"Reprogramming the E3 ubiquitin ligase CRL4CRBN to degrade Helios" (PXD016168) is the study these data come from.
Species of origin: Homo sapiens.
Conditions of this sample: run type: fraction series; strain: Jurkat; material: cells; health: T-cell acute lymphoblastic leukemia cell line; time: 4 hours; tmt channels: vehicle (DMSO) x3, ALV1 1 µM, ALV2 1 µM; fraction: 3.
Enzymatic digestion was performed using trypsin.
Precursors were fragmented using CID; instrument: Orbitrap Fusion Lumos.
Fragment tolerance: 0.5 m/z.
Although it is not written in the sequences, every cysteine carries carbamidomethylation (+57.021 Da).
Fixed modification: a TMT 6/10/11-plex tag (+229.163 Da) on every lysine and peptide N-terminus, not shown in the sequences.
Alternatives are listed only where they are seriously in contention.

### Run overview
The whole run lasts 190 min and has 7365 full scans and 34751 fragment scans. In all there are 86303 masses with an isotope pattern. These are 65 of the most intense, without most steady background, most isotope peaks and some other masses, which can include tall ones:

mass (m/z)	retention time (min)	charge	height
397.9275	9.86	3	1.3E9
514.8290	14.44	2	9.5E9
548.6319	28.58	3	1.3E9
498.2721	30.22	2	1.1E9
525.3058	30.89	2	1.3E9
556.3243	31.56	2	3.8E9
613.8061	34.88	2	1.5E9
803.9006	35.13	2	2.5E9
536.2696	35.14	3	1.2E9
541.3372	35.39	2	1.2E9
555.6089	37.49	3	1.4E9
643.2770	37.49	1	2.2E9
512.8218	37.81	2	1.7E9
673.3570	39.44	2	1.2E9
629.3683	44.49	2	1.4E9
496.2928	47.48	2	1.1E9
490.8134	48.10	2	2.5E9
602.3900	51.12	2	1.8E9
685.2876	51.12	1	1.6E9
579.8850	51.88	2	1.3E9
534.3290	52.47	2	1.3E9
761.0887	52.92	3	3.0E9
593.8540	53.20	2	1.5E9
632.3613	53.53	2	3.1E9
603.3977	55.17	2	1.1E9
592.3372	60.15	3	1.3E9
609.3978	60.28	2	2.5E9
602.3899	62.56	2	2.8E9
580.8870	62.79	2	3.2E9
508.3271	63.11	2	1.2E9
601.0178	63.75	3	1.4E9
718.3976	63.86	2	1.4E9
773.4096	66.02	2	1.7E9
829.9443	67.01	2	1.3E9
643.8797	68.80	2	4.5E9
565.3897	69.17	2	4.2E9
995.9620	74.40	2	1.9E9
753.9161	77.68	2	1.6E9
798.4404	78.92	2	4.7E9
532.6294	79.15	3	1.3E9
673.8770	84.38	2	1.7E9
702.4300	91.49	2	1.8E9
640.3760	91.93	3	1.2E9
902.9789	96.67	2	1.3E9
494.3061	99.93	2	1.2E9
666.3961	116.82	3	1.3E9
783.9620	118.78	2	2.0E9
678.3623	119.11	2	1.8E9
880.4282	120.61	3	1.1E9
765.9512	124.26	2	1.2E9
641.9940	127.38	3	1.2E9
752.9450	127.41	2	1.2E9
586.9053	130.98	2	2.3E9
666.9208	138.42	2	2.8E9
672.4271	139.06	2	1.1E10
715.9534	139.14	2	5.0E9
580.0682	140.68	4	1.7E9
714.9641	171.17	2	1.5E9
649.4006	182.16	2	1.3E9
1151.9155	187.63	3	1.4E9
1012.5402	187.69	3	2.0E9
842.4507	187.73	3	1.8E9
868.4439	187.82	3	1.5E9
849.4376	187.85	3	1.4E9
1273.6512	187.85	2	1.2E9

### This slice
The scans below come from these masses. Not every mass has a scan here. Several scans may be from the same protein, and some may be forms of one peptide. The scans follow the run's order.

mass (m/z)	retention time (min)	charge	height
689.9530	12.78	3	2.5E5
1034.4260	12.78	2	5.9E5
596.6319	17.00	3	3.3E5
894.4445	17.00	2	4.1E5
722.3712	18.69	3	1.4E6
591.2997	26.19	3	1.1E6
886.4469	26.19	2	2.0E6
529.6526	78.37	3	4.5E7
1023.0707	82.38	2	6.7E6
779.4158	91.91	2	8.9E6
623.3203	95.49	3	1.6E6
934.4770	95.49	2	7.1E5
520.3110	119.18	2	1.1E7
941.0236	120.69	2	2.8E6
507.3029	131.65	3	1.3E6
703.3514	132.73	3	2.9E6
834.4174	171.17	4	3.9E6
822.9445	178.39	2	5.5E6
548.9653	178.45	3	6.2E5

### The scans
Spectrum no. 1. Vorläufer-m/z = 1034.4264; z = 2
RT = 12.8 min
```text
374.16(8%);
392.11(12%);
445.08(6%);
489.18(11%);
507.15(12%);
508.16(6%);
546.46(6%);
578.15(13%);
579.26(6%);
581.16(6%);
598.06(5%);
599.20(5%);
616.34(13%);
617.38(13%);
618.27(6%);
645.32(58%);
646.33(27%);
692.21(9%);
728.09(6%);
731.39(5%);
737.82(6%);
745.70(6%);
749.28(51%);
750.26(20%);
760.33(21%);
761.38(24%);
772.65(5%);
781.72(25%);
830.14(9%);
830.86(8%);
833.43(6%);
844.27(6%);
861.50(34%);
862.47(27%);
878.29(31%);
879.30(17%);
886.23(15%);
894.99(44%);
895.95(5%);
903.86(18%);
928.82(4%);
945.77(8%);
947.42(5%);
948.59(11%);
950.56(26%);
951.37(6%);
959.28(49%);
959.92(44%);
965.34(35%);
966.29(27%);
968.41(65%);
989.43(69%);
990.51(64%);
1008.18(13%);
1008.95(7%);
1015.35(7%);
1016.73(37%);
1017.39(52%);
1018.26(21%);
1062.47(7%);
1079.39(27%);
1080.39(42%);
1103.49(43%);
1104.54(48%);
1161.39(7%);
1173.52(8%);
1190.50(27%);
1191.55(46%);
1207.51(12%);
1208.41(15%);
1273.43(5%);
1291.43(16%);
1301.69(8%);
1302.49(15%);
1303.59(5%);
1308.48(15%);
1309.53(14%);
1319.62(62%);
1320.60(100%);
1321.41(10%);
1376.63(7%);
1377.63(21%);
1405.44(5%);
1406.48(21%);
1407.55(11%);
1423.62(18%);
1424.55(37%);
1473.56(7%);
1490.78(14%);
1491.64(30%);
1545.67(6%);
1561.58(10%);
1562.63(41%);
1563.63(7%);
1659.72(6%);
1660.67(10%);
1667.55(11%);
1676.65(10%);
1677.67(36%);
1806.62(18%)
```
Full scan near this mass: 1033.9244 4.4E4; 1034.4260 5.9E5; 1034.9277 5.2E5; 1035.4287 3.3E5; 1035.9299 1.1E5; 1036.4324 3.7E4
Peaks accounted for: 374.16: a2 or y3-H2O, 392.11: y3, 489.18: b3 or y4-H2O, 507.15: y4, 546.46: b4, 578.15: y5, 579.26: y5 13C, 617.38: a5, 645.32: b5, 646.33: b5 13C, 692.21: y6, 731.39: y7-H2O, 749.28: y7, 750.26: y7 13C, 760.33: b6, 833.43: a7, 861.50: b7, 878.29: y8, 879.30: y8 13C, 947.42: y9-H2O, 965.34: y9, 966.29: y9 13C, 989.43: b8, 1062.47: y10-NH3, 1079.39: y10, 1103.49: b9, 1173.52: b10-NH3, 1190.50: b10, 1207.51: y11, 1291.43: y12-NH3, 1301.69: b11-H2O, 1302.49: b11-NH3, 1303.59: b11-NH3 13C, 1308.48: y12, 1309.53: y12 13C, 1319.62: b11, 1376.63: b12, 1405.44: y13-H2O, 1406.48: y13-NH3, 1407.55: y13-NH3 13C, 1423.62: y13, 1473.56: b13-NH3, 1490.78: b13, 1561.58: y15-H2O or b14, 1562.63: y15-NH3, 1563.63: y15-NH3 13C, 1659.72: b15-NH3, 1676.65: b15
Ranking:
1. GDSGVDTQNSEGNADEED (confident, 99%)
Protein: Protein LSM14 homolog A (LSM14A, Q8ND56)

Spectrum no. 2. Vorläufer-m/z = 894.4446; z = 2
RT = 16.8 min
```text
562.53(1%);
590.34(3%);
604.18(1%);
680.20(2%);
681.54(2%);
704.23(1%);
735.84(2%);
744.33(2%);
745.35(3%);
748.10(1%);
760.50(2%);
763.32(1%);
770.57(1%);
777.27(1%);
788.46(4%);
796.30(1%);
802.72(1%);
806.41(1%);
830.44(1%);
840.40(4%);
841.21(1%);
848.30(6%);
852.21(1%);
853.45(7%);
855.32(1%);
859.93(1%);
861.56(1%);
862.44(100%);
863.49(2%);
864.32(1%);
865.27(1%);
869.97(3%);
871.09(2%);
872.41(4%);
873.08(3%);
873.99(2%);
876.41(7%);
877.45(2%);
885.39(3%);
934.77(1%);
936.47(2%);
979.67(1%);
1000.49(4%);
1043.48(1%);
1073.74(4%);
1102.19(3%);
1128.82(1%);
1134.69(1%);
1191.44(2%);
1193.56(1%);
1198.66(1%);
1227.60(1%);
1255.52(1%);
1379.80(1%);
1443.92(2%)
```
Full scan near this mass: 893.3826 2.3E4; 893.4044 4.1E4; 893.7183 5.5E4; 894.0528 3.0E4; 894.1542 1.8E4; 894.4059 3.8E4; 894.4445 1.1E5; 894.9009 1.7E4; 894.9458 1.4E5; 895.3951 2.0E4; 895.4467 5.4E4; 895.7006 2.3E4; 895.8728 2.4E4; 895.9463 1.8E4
Peaks accounted for: 590.34: b4, 745.35: y7, 788.46: b6, 1000.49: y10
Ranking:
1. DTSGPTPGTPSPAM[Oxidation]AR (fairly confident, 90%)
Protein: Proline-rich protein 36 (PRR36, Q9H6K5)

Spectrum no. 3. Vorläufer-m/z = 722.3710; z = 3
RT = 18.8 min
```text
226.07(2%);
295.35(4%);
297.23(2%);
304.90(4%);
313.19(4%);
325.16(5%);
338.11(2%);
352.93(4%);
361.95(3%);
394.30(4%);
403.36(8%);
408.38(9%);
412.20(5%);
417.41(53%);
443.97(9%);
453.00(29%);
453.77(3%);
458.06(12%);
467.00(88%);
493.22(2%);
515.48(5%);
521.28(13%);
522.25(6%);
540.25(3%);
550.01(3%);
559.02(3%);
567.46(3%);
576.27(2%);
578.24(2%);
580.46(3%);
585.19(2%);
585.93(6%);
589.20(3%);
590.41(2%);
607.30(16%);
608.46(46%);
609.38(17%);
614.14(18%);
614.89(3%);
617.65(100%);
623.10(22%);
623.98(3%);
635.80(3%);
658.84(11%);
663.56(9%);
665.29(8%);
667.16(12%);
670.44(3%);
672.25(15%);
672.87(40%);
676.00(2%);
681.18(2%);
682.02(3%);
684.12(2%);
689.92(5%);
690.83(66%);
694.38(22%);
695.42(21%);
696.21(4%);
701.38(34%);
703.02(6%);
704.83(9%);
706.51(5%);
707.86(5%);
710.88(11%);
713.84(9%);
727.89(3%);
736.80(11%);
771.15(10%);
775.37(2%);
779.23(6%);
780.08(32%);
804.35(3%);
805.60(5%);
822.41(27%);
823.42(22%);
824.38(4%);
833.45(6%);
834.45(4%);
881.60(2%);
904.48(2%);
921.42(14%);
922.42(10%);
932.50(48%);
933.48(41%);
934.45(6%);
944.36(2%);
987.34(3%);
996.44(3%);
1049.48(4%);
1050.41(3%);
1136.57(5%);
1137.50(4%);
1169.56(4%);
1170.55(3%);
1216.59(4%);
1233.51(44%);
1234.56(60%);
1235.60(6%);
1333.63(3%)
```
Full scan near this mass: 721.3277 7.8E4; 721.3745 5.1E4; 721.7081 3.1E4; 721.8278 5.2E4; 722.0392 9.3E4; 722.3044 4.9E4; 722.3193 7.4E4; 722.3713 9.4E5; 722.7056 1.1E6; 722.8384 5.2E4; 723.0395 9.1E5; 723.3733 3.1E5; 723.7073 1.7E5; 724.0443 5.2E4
Peaks accounted for: 408.38: b6-H2O^2+, 417.41: b6^2+, 467.00: b7^2+, 521.28: b3, 522.25: b3 13C, 607.30: y5, 608.46: b4 or y11-H2O^2+, 617.65: y11^2+, 623.10: b10^2+, 663.56: b11-H2O^2+, 667.16: y12^2+, 672.25: b11^2+, 694.38: y6, 736.80: b12^2+, 771.15: b13-H2O^2+ or y14-NH3^2+, 780.08: b13^2+, 804.35: y7-H2O, 822.41: y7, 833.45: b6, 834.45: b6 13C, 921.42: y8, 922.42: y8 13C, 932.50: b7, 1049.48: y9, 1050.41: y9 13C, 1136.57: y10, 1137.50: y10 13C, 1233.51: y11
Ranking:
1. GPHSPQVPSQVQSPM[Oxidation]TSR (confident, 99%)
Protein: Signal-induced proliferation-associated 1-like protein 1 (SIPA1L1, O43166)

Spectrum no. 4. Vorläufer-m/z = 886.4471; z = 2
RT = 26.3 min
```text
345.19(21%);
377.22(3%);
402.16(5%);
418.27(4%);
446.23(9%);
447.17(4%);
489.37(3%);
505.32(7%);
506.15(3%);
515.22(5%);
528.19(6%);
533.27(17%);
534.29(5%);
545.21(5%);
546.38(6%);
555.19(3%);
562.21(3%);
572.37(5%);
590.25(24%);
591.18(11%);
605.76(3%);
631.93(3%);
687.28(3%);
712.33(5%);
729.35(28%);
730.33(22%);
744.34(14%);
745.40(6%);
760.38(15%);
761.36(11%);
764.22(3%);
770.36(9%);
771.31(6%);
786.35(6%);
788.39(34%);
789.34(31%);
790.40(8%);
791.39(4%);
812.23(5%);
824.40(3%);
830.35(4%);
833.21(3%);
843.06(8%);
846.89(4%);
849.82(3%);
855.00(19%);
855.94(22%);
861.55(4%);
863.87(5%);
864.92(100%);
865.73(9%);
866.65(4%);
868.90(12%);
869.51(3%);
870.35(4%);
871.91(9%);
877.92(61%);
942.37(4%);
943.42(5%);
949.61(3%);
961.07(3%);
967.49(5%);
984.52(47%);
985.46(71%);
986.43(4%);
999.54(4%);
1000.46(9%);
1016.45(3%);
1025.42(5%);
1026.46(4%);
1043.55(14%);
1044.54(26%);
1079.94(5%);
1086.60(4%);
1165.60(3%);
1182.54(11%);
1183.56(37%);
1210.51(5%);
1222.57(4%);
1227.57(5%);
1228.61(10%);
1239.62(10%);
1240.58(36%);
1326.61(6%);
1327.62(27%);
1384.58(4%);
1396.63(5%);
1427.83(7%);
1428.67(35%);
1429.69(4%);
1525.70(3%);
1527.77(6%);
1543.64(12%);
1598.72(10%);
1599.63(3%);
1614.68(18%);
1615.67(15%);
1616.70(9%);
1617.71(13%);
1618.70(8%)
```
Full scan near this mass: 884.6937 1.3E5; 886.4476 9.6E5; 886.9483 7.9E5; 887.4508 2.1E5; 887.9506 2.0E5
Compared with scan 2, this peptide measures about 16.00 Da lighter. The peaks in common include scan 2's b4 and b6. Moved by the same mass: that scan's y7 to 729.35, y10 to 984.52.
Peaks accounted for: 345.19: b1, 377.22: y3, 418.27: a2, 446.23: b2, 505.32: a3, 515.22: b3-H2O, 528.19: y5-NH3, 533.27: b3, 534.29: b3 13C, 545.21: y5, 562.21: a4, 572.37: b4-H2O, 590.25: b4, 591.18: b4 13C, 687.28: b5, 712.33: y7-NH3, 729.35: y7, 760.38: a6, 770.36: b6-H2O, 788.39: b6, 830.35: y8, 869.51: y9-H2O, 870.35: y9-NH3, 877.92: p-H2O^2+, 942.37: b8, 967.49: y10-NH3, 984.52: y10, 1025.42: b9-H2O, 1026.46: b9-H2O 13C, 1043.55: b9, 1165.60: y12-NH3, 1182.54: y12, 1222.57: y13-NH3, 1227.57: b11, 1239.62: y13, 1326.61: y14, 1427.83: y15
Ranking:
1. DTSGPTPGTPSPAMAR (confident, 99%)
Protein: Proline-rich protein 36 (PRR36, Q9H6K5)

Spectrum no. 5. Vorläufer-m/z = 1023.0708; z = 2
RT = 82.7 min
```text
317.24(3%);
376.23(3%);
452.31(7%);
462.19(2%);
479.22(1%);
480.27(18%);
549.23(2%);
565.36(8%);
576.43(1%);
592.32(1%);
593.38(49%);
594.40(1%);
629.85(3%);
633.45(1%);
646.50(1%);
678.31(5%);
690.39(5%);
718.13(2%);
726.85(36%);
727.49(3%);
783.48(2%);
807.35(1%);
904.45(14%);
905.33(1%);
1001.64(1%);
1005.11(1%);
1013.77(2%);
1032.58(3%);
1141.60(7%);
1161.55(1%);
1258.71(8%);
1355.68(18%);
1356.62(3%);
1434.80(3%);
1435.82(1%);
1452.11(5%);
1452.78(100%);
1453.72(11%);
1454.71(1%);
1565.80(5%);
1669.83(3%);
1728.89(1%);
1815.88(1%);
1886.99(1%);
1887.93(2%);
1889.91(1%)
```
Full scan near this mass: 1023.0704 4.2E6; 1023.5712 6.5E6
Peaks accounted for: 317.24: b1, 376.23: y1, 452.31: a2, 462.19: b2-H2O, 480.27: b2, 565.36: a3, 576.43: y3, 593.38: b3, 594.40: b3 13C, 629.85: y10^2+, 633.45: y4, 678.31: y11^2+, 690.39: b4, 718.13: y12-H2O^2+, 726.85: y12^2+, 904.45: y7, 905.33: y7 13C, 1032.58: y8, 1141.60: b8, 1258.71: y10, 1355.68: y11, 1356.62: y11 13C, 1434.80: y12-H2O, 1452.78: y12, 1453.72: y12 13C, 1565.80: y13, 1669.83: b14
Ranking:
1. SYLPPPEQPSSGSLK (confident, 99%)
Protein: RNA-binding protein 26 (RBM26, Q5T8P6)

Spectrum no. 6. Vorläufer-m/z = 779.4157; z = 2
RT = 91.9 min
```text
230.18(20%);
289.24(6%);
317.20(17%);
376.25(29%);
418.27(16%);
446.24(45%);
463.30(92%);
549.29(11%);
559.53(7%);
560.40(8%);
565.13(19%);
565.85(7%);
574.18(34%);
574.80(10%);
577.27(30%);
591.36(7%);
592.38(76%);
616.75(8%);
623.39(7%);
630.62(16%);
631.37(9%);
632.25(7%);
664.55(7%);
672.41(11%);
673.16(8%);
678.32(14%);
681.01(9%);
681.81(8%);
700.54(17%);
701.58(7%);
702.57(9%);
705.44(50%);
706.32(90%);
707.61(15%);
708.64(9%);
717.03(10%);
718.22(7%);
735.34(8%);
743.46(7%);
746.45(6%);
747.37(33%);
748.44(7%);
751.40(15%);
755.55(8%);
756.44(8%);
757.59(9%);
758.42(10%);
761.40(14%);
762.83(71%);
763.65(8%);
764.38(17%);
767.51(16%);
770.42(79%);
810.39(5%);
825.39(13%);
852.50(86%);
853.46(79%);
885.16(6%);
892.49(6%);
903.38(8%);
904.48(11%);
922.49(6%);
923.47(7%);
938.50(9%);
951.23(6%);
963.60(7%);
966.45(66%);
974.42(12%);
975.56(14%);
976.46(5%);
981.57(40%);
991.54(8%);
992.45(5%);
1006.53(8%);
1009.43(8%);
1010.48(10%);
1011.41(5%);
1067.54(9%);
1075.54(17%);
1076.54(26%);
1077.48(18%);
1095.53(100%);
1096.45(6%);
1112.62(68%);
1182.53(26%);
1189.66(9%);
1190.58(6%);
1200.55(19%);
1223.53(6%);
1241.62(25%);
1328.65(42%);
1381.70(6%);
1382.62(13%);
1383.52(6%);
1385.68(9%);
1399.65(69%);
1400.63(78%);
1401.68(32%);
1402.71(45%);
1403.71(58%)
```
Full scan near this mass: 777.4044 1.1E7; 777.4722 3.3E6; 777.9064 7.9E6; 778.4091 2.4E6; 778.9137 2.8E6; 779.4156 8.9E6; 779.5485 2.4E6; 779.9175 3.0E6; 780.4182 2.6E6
Peaks accounted for: 289.24: a1, 317.20: b1, 376.25: y1, 418.27: a2, 446.24: b2, 463.30: y2, 549.29: a3, 577.27: b3, 592.38: y3, 678.32: a4, 705.44: y4, 706.32: b4, 770.42: p-H2O^2+, 825.39: a5, 852.50: y5, 938.50: a6, 963.60: y6-H2O, 966.45: b6, 981.57: y6, 1067.54: a7, 1095.53: b7, 1096.45: b7 13C, 1112.62: y7, 1182.53: b8, 1223.53: y8-H2O, 1241.62: y8
Ranking:
1. SEMEFIESK (confident, 99%)
Protein: Nuclear receptor corepressor 2 (NCOR2, Q9Y618)

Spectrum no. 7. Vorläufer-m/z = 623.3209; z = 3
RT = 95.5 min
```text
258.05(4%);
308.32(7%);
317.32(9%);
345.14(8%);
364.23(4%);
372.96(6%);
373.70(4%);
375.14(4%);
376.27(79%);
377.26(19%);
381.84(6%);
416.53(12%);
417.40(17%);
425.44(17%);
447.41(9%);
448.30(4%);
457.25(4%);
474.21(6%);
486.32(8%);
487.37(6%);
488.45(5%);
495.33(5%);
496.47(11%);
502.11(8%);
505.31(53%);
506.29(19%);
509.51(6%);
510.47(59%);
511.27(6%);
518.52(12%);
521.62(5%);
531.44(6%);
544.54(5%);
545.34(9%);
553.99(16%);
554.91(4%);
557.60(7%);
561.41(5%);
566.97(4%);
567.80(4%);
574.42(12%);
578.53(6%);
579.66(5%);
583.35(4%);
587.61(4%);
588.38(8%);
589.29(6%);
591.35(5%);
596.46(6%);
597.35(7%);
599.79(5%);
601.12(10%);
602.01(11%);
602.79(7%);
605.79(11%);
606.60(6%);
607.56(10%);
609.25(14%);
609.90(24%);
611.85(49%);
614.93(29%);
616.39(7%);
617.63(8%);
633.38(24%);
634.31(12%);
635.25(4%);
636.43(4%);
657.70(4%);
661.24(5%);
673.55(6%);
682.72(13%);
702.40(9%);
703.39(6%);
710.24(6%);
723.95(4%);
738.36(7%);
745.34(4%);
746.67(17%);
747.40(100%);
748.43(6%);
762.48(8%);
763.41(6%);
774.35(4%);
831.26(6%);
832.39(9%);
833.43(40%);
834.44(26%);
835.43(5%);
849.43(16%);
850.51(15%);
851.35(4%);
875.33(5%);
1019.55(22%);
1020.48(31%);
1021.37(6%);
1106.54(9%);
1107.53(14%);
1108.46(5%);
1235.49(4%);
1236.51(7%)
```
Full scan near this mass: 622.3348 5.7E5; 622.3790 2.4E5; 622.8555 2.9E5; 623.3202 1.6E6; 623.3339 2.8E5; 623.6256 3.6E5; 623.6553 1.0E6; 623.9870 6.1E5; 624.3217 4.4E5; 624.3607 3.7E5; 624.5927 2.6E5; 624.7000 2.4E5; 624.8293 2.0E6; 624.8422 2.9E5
Peaks accounted for: 317.32: y3^2+, 376.27: y1, 377.26: y1 13C, 417.40: b5^2+, 425.44: y5^2+, 457.25: b2, 505.31: y2, 506.29: y2 13C, 510.47: b6^2+, 518.52: y6^2+, 553.99: b7^2+, 588.38: b3, 609.25: b8-H2O^2+, 616.39: y3-NH3, 617.63: p-H2O^3+, 633.38: y3, 634.31: y3 13C, 682.72: b9^2+, 702.40: b4, 745.34: y4-NH3, 762.48: y4, 832.39: y5-NH3, 833.43: b5, 834.44: b5 13C, 849.43: y5, 1019.55: b6, 1106.54: b7, 1235.49: b8
Ranking:
1. QVMNMWSEQEK (confident, 99%)
Protein: Nuclear receptor corepressor 2 (NCOR2, Q9Y618)

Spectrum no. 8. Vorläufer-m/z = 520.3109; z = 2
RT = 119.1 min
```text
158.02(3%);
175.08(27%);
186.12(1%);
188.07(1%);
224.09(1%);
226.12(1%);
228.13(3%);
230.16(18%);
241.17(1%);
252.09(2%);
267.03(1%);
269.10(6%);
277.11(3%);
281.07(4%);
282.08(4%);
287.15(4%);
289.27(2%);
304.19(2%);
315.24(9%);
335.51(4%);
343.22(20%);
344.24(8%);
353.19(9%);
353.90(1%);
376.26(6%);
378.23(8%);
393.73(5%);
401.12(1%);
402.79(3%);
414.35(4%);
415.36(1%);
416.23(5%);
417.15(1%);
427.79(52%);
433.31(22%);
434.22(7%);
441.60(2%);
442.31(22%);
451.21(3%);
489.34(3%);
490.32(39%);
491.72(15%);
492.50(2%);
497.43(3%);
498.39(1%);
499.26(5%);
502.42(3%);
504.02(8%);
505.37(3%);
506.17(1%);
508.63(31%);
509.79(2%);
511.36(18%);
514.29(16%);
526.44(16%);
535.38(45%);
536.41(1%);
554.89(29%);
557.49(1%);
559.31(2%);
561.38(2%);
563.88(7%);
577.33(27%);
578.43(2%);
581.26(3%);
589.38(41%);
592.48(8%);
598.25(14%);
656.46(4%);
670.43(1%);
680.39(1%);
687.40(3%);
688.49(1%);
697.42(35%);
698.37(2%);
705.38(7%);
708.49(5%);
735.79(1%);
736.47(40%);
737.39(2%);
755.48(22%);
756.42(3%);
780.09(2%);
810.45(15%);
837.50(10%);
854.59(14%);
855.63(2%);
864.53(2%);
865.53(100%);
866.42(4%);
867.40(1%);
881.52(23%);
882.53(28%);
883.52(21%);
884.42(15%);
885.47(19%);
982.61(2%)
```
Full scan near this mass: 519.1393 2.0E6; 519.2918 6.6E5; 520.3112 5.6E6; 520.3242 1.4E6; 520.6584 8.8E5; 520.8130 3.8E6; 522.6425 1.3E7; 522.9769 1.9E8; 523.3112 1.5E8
Peaks accounted for: no assignments
Ranking: unidentified

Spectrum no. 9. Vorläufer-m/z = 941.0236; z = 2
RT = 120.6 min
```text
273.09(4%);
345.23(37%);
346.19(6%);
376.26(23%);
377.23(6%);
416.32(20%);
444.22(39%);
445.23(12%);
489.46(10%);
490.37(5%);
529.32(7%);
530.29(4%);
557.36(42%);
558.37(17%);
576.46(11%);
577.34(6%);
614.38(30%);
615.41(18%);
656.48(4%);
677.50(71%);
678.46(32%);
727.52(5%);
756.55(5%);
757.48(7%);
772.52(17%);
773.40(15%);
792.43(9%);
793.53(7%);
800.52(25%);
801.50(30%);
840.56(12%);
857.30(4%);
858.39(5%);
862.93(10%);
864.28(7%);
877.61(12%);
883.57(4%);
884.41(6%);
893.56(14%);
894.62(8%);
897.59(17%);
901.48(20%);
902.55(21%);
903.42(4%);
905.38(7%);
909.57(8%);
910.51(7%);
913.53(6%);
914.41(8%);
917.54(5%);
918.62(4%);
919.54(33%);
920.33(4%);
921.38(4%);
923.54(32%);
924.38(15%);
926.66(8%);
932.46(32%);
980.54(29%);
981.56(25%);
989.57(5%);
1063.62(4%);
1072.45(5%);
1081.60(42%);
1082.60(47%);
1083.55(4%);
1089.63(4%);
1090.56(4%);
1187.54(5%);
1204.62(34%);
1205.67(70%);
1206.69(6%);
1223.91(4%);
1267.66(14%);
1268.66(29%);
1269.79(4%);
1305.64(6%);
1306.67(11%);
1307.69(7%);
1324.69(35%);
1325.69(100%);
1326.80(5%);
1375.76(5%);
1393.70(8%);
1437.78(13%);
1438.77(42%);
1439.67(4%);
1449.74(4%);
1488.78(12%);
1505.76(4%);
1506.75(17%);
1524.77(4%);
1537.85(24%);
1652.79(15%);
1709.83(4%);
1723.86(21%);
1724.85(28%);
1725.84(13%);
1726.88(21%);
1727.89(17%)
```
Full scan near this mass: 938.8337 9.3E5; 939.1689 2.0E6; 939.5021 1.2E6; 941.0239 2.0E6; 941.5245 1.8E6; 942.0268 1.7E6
Peaks accounted for: 345.23: b1, 376.26: y1, 377.23: y1 13C, 416.32: a2, 444.22: b2, 445.23: b2 13C, 489.46: y2, 529.32: a3, 557.36: b3, 576.46: y3, 614.38: b4, 677.50: y4, 678.46: y4 13C, 772.52: a5, 792.43: y5, 800.52: b5, 883.57: b6-H2O, 893.56: y6, 894.62: y6 13C, 901.48: b6, 932.46: p-H2O^2+, 980.54: y7, 1063.62: y8-H2O, 1081.60: y8, 1089.63: b8, 1187.54: b9-NH3, 1204.62: b9, 1267.66: y9, 1305.64: b10, 1306.67: y10-H2O, 1324.69: y10, 1437.78: y11, 1505.76: b12
Ranking:
1. DVIGWTSTDTSLK (confident, 99%)
Protein: Signal-induced proliferation-associated 1-like protein 1 (SIPA1L1, O43166)

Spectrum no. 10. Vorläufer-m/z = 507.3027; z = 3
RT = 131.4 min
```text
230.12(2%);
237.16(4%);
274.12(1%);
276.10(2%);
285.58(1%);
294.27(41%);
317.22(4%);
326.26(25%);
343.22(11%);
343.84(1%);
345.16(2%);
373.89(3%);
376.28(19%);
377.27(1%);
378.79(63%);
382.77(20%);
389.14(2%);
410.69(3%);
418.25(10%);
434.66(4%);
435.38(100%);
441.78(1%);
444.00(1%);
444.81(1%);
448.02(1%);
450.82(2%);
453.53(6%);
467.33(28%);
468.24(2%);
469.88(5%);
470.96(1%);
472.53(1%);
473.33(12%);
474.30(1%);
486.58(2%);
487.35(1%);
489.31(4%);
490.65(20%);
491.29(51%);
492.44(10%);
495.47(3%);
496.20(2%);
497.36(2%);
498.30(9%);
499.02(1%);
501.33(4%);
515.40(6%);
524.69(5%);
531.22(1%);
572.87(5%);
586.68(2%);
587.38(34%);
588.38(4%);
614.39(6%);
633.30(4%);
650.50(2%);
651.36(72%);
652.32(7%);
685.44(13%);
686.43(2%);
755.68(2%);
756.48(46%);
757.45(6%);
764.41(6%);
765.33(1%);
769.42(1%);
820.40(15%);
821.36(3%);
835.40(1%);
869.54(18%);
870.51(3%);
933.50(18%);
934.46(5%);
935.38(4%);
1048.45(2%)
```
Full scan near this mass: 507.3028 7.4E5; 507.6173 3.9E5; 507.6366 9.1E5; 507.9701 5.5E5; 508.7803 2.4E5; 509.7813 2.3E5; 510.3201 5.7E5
Peaks accounted for: 317.22: b1, 326.26: y3^2+, 343.22: b5^2+, 376.28: y1, 377.27: y1 13C, 378.79: b6^2+, 382.77: y4^2+, 418.25: y5^2+, 435.38: b7^2+, 473.33: a3 or y2-H2O, 491.29: y2, 492.44: y2 13C, 501.33: b3, 515.40: b8^2+, 572.87: b9^2+, 614.39: b4, 633.30: y3-H2O, 651.36: y3, 652.32: y3 13C, 685.44: b5, 686.43: b5 13C, 756.48: b6, 757.45: b6 13C, 764.41: y4, 765.33: y4 13C, 869.54: b7, 870.51: b7 13C
Ranking:
1. SALIAALCDK (confident, 99%)
Protein: Immunity-related GTPase family Q protein (IRGQ, Q8WZA9)

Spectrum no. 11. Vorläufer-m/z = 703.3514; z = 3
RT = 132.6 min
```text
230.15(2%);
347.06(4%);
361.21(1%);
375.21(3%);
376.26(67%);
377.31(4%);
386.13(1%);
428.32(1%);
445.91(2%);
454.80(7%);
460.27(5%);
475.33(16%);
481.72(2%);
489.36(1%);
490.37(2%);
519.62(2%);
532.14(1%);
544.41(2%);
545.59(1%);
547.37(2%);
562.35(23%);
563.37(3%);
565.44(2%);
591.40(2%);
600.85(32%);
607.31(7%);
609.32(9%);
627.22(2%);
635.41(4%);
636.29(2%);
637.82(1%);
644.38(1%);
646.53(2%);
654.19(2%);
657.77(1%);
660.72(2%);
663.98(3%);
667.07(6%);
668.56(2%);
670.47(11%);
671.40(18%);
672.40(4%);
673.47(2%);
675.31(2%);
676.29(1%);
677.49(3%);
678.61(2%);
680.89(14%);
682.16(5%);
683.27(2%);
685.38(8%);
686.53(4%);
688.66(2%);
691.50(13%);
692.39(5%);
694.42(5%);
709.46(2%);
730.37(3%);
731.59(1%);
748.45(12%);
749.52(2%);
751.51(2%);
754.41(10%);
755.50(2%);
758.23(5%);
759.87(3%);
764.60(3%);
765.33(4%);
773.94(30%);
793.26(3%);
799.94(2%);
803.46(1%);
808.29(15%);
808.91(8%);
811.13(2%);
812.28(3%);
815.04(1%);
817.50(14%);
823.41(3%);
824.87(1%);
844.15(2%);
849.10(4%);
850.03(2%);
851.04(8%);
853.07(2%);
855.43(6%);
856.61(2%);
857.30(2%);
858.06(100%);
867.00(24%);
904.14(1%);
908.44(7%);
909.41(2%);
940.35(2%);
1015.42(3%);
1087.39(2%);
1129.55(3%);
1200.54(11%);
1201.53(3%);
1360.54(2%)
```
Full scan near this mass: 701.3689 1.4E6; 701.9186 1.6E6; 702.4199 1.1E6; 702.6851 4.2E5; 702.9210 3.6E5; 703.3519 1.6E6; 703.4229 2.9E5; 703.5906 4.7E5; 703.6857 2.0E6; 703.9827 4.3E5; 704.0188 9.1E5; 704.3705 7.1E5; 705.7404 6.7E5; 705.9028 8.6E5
Peaks accounted for: 376.26: y1, 377.31: y1 13C, 454.80: y6^2+, 460.27: b2, 475.33: y2, 490.37: y7^2+, 547.37: y8^2+, 562.35: y3, 563.37: y3 13C, 600.85: b8^2+, 607.31: b3, 680.89: b9^2+, 691.50: y4, 692.39: y4 13C, 730.37: y5-H2O, 748.45: y5, 749.52: y5 13C, 751.51: y11^2+, 754.41: b4, 755.50: b4 13C, 773.94: b11^2+, 808.29: b12-H2O^2+, 817.50: b12^2+, 855.43: b5, 856.61: b5 13C, 858.06: b13-H2O^2+, 867.00: b13^2+, 908.44: y6, 909.41: y6 13C, 1015.42: b6, 1129.55: b7, 1200.54: b8, 1201.53: b8 13C
Ranking:
1. MVFFTCNACGESVK (confident, 99%)
Protein: Cell growth-regulating nucleolar protein (LYAR, Q9NX58)

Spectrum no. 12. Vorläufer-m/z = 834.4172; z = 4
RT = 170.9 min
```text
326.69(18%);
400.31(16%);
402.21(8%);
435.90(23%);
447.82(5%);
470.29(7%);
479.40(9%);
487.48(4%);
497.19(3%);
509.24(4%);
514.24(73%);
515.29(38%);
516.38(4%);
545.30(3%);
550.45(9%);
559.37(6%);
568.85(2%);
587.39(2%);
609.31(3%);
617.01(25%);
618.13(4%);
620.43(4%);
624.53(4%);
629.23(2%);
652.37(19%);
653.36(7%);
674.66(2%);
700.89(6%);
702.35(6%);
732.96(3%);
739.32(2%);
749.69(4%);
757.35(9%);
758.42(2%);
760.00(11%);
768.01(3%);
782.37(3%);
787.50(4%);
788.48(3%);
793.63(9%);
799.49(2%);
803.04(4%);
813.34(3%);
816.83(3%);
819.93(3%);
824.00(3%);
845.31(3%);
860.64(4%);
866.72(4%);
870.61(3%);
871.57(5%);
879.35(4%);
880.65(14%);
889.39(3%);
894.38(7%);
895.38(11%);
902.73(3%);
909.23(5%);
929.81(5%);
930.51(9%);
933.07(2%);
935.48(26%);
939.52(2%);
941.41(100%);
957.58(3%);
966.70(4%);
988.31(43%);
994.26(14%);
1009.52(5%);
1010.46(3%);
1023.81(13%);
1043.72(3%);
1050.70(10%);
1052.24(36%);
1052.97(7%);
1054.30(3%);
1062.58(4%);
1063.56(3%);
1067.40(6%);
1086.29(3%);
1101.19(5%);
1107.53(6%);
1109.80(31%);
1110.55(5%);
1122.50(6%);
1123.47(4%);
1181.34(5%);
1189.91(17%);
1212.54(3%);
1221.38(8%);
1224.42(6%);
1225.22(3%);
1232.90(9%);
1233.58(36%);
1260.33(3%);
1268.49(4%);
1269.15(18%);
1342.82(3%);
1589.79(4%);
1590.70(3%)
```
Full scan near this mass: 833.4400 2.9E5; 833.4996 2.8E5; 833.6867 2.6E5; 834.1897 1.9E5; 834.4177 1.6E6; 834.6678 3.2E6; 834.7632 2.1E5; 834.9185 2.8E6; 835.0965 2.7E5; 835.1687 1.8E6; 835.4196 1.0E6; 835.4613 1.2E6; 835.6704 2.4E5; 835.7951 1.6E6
Peaks accounted for: 326.69: b4^2+, 400.31: b5^2+, 402.21: b2, 435.90: b6^2+, 479.40: b7^2+, 514.24: y4, 550.45: b8-H2O^2+, 617.01: b9^2+, 629.23: y5, 652.37: b4, 653.36: b4 13C, 757.35: y7, 758.42: y7 13C, 760.00: b12^2+, 793.63: y21^3+, 799.49: b5, 870.61: b6, 880.65: b14^2+, 894.38: y8, 895.38: y24^3+, 939.52: b7-H2O, 994.26: b16^2+, 1009.52: y9, 1010.46: y9 13C, 1023.81: y18^2+, 1050.70: b17^2+, 1052.24: y19^2+, 1109.80: y20^2+, 1122.50: y10, 1123.47: y10 13C, 1189.91: y21^2+, 1232.90: y22^2+
Ranking:
1. TALHFASCN[Deamidated]GNDQIVQLLLDHGADPNQR (fairly confident, 95%)
Protein: Ankyrin repeat domain-containing protein 54 (ANKRD54, Q6NXT1)

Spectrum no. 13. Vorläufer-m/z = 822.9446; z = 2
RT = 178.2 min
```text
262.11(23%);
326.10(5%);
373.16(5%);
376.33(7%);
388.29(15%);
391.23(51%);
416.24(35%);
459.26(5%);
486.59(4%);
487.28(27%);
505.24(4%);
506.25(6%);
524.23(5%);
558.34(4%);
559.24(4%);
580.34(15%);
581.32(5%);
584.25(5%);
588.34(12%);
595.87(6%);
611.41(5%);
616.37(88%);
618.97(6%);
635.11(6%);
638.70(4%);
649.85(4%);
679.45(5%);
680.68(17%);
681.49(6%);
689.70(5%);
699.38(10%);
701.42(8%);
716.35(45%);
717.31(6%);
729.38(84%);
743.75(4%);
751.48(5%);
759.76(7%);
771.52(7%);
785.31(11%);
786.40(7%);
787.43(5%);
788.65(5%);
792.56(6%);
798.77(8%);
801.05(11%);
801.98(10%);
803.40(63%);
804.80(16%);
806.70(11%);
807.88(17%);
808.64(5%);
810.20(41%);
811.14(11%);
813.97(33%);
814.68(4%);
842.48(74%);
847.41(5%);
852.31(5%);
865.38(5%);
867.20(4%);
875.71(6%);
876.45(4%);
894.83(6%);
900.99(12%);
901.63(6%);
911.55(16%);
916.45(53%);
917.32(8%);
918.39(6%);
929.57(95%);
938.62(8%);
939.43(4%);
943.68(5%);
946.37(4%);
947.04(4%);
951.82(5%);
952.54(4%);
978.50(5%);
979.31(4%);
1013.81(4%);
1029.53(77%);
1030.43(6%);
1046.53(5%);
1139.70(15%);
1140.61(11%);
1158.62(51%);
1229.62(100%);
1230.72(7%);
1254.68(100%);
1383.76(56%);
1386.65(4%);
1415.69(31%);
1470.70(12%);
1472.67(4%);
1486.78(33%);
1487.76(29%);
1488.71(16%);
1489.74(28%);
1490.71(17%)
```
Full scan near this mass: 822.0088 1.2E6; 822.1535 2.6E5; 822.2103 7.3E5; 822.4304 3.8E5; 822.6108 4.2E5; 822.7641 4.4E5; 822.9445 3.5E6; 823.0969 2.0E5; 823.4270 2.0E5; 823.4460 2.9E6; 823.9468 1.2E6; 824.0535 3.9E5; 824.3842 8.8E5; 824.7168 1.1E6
Peaks accounted for: 262.11: y2, 373.16: y3-H2O, 388.29: a1, 391.23: y3, 416.24: b1, 459.26: a2, 487.28: b2, 506.25: y4, 588.34: a3, 616.37: b3, 699.38: y6-NH3, 701.42: a4, 716.35: y6, 717.31: y6 13C, 729.38: b4, 785.31: y7-H2O, 803.40: y7, 813.97: p-H2O^2+, 842.48: b5, 911.55: b6-H2O, 916.45: y8, 917.32: y8 13C, 929.57: b6, 1029.53: y9, 1030.43: y9 13C, 1139.70: b8, 1158.62: y10, 1229.62: y11, 1230.72: y11 13C, 1254.68: b9, 1383.76: b10, 1470.70: b11
Ranking:
1. WAELLSPLDESR (confident, 99%)
Protein: Proline-rich protein 36 (PRR36, Q9H6K5)

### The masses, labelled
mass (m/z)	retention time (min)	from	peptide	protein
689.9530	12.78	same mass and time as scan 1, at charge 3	GDSGVDTQNSEGNADEED	LSM14A
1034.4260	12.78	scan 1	GDSGVDTQNSEGNADEED	LSM14A
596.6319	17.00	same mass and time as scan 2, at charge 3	DTSGPTPGTPSPAM[Oxidation]AR	PRR36
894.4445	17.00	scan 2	DTSGPTPGTPSPAM[Oxidation]AR	PRR36
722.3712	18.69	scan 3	GPHSPQVPSQVQSPM[Oxidation]TSR	SIPA1L1
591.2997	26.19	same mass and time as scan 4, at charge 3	DTSGPTPGTPSPAMAR	PRR36
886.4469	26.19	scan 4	DTSGPTPGTPSPAMAR	PRR36
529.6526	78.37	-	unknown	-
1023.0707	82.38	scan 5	SYLPPPEQPSSGSLK	RBM26
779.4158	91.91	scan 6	SEMEFIESK	NCOR2
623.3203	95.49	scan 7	QVMNMWSEQEK	NCOR2
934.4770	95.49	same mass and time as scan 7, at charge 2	QVMNMWSEQEK	NCOR2
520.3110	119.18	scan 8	unknown	-
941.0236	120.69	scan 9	DVIGWTSTDTSLK	SIPA1L1
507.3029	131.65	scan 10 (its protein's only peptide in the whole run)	SALIAALCDK	IRGQ (rests on one peptide)
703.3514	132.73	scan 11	MVFFTCNACGESVK	LYAR
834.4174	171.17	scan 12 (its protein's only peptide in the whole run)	TALHFASCN[Deamidated]GNDQIVQLLLDHGADPNQR	ANKRD54 (rests on one peptide)
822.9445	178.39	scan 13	WAELLSPLDESR	PRR36
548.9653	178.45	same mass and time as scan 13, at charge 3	WAELLSPLDESR	PRR36

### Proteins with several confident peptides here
- Scans 2, 4 and 13: 2 peptides of Proline-rich protein 36 (PRR36, Q9H6K5). These scans cover residues 163-178 and 1305-1316 of its 1346 residues.
- Scans 3 and 9: 2 peptides of Signal-induced proliferation-associated 1-like protein 1 (SIPA1L1, O43166). These scans cover residues 903-915 and 1075-1092 of its 1804 residues.
- Scans 6 and 7: 2 peptides of Nuclear receptor corepressor 2 (NCOR2, Q9Y618). These scans cover residues 98-106 and 427-437 of its 2514 residues.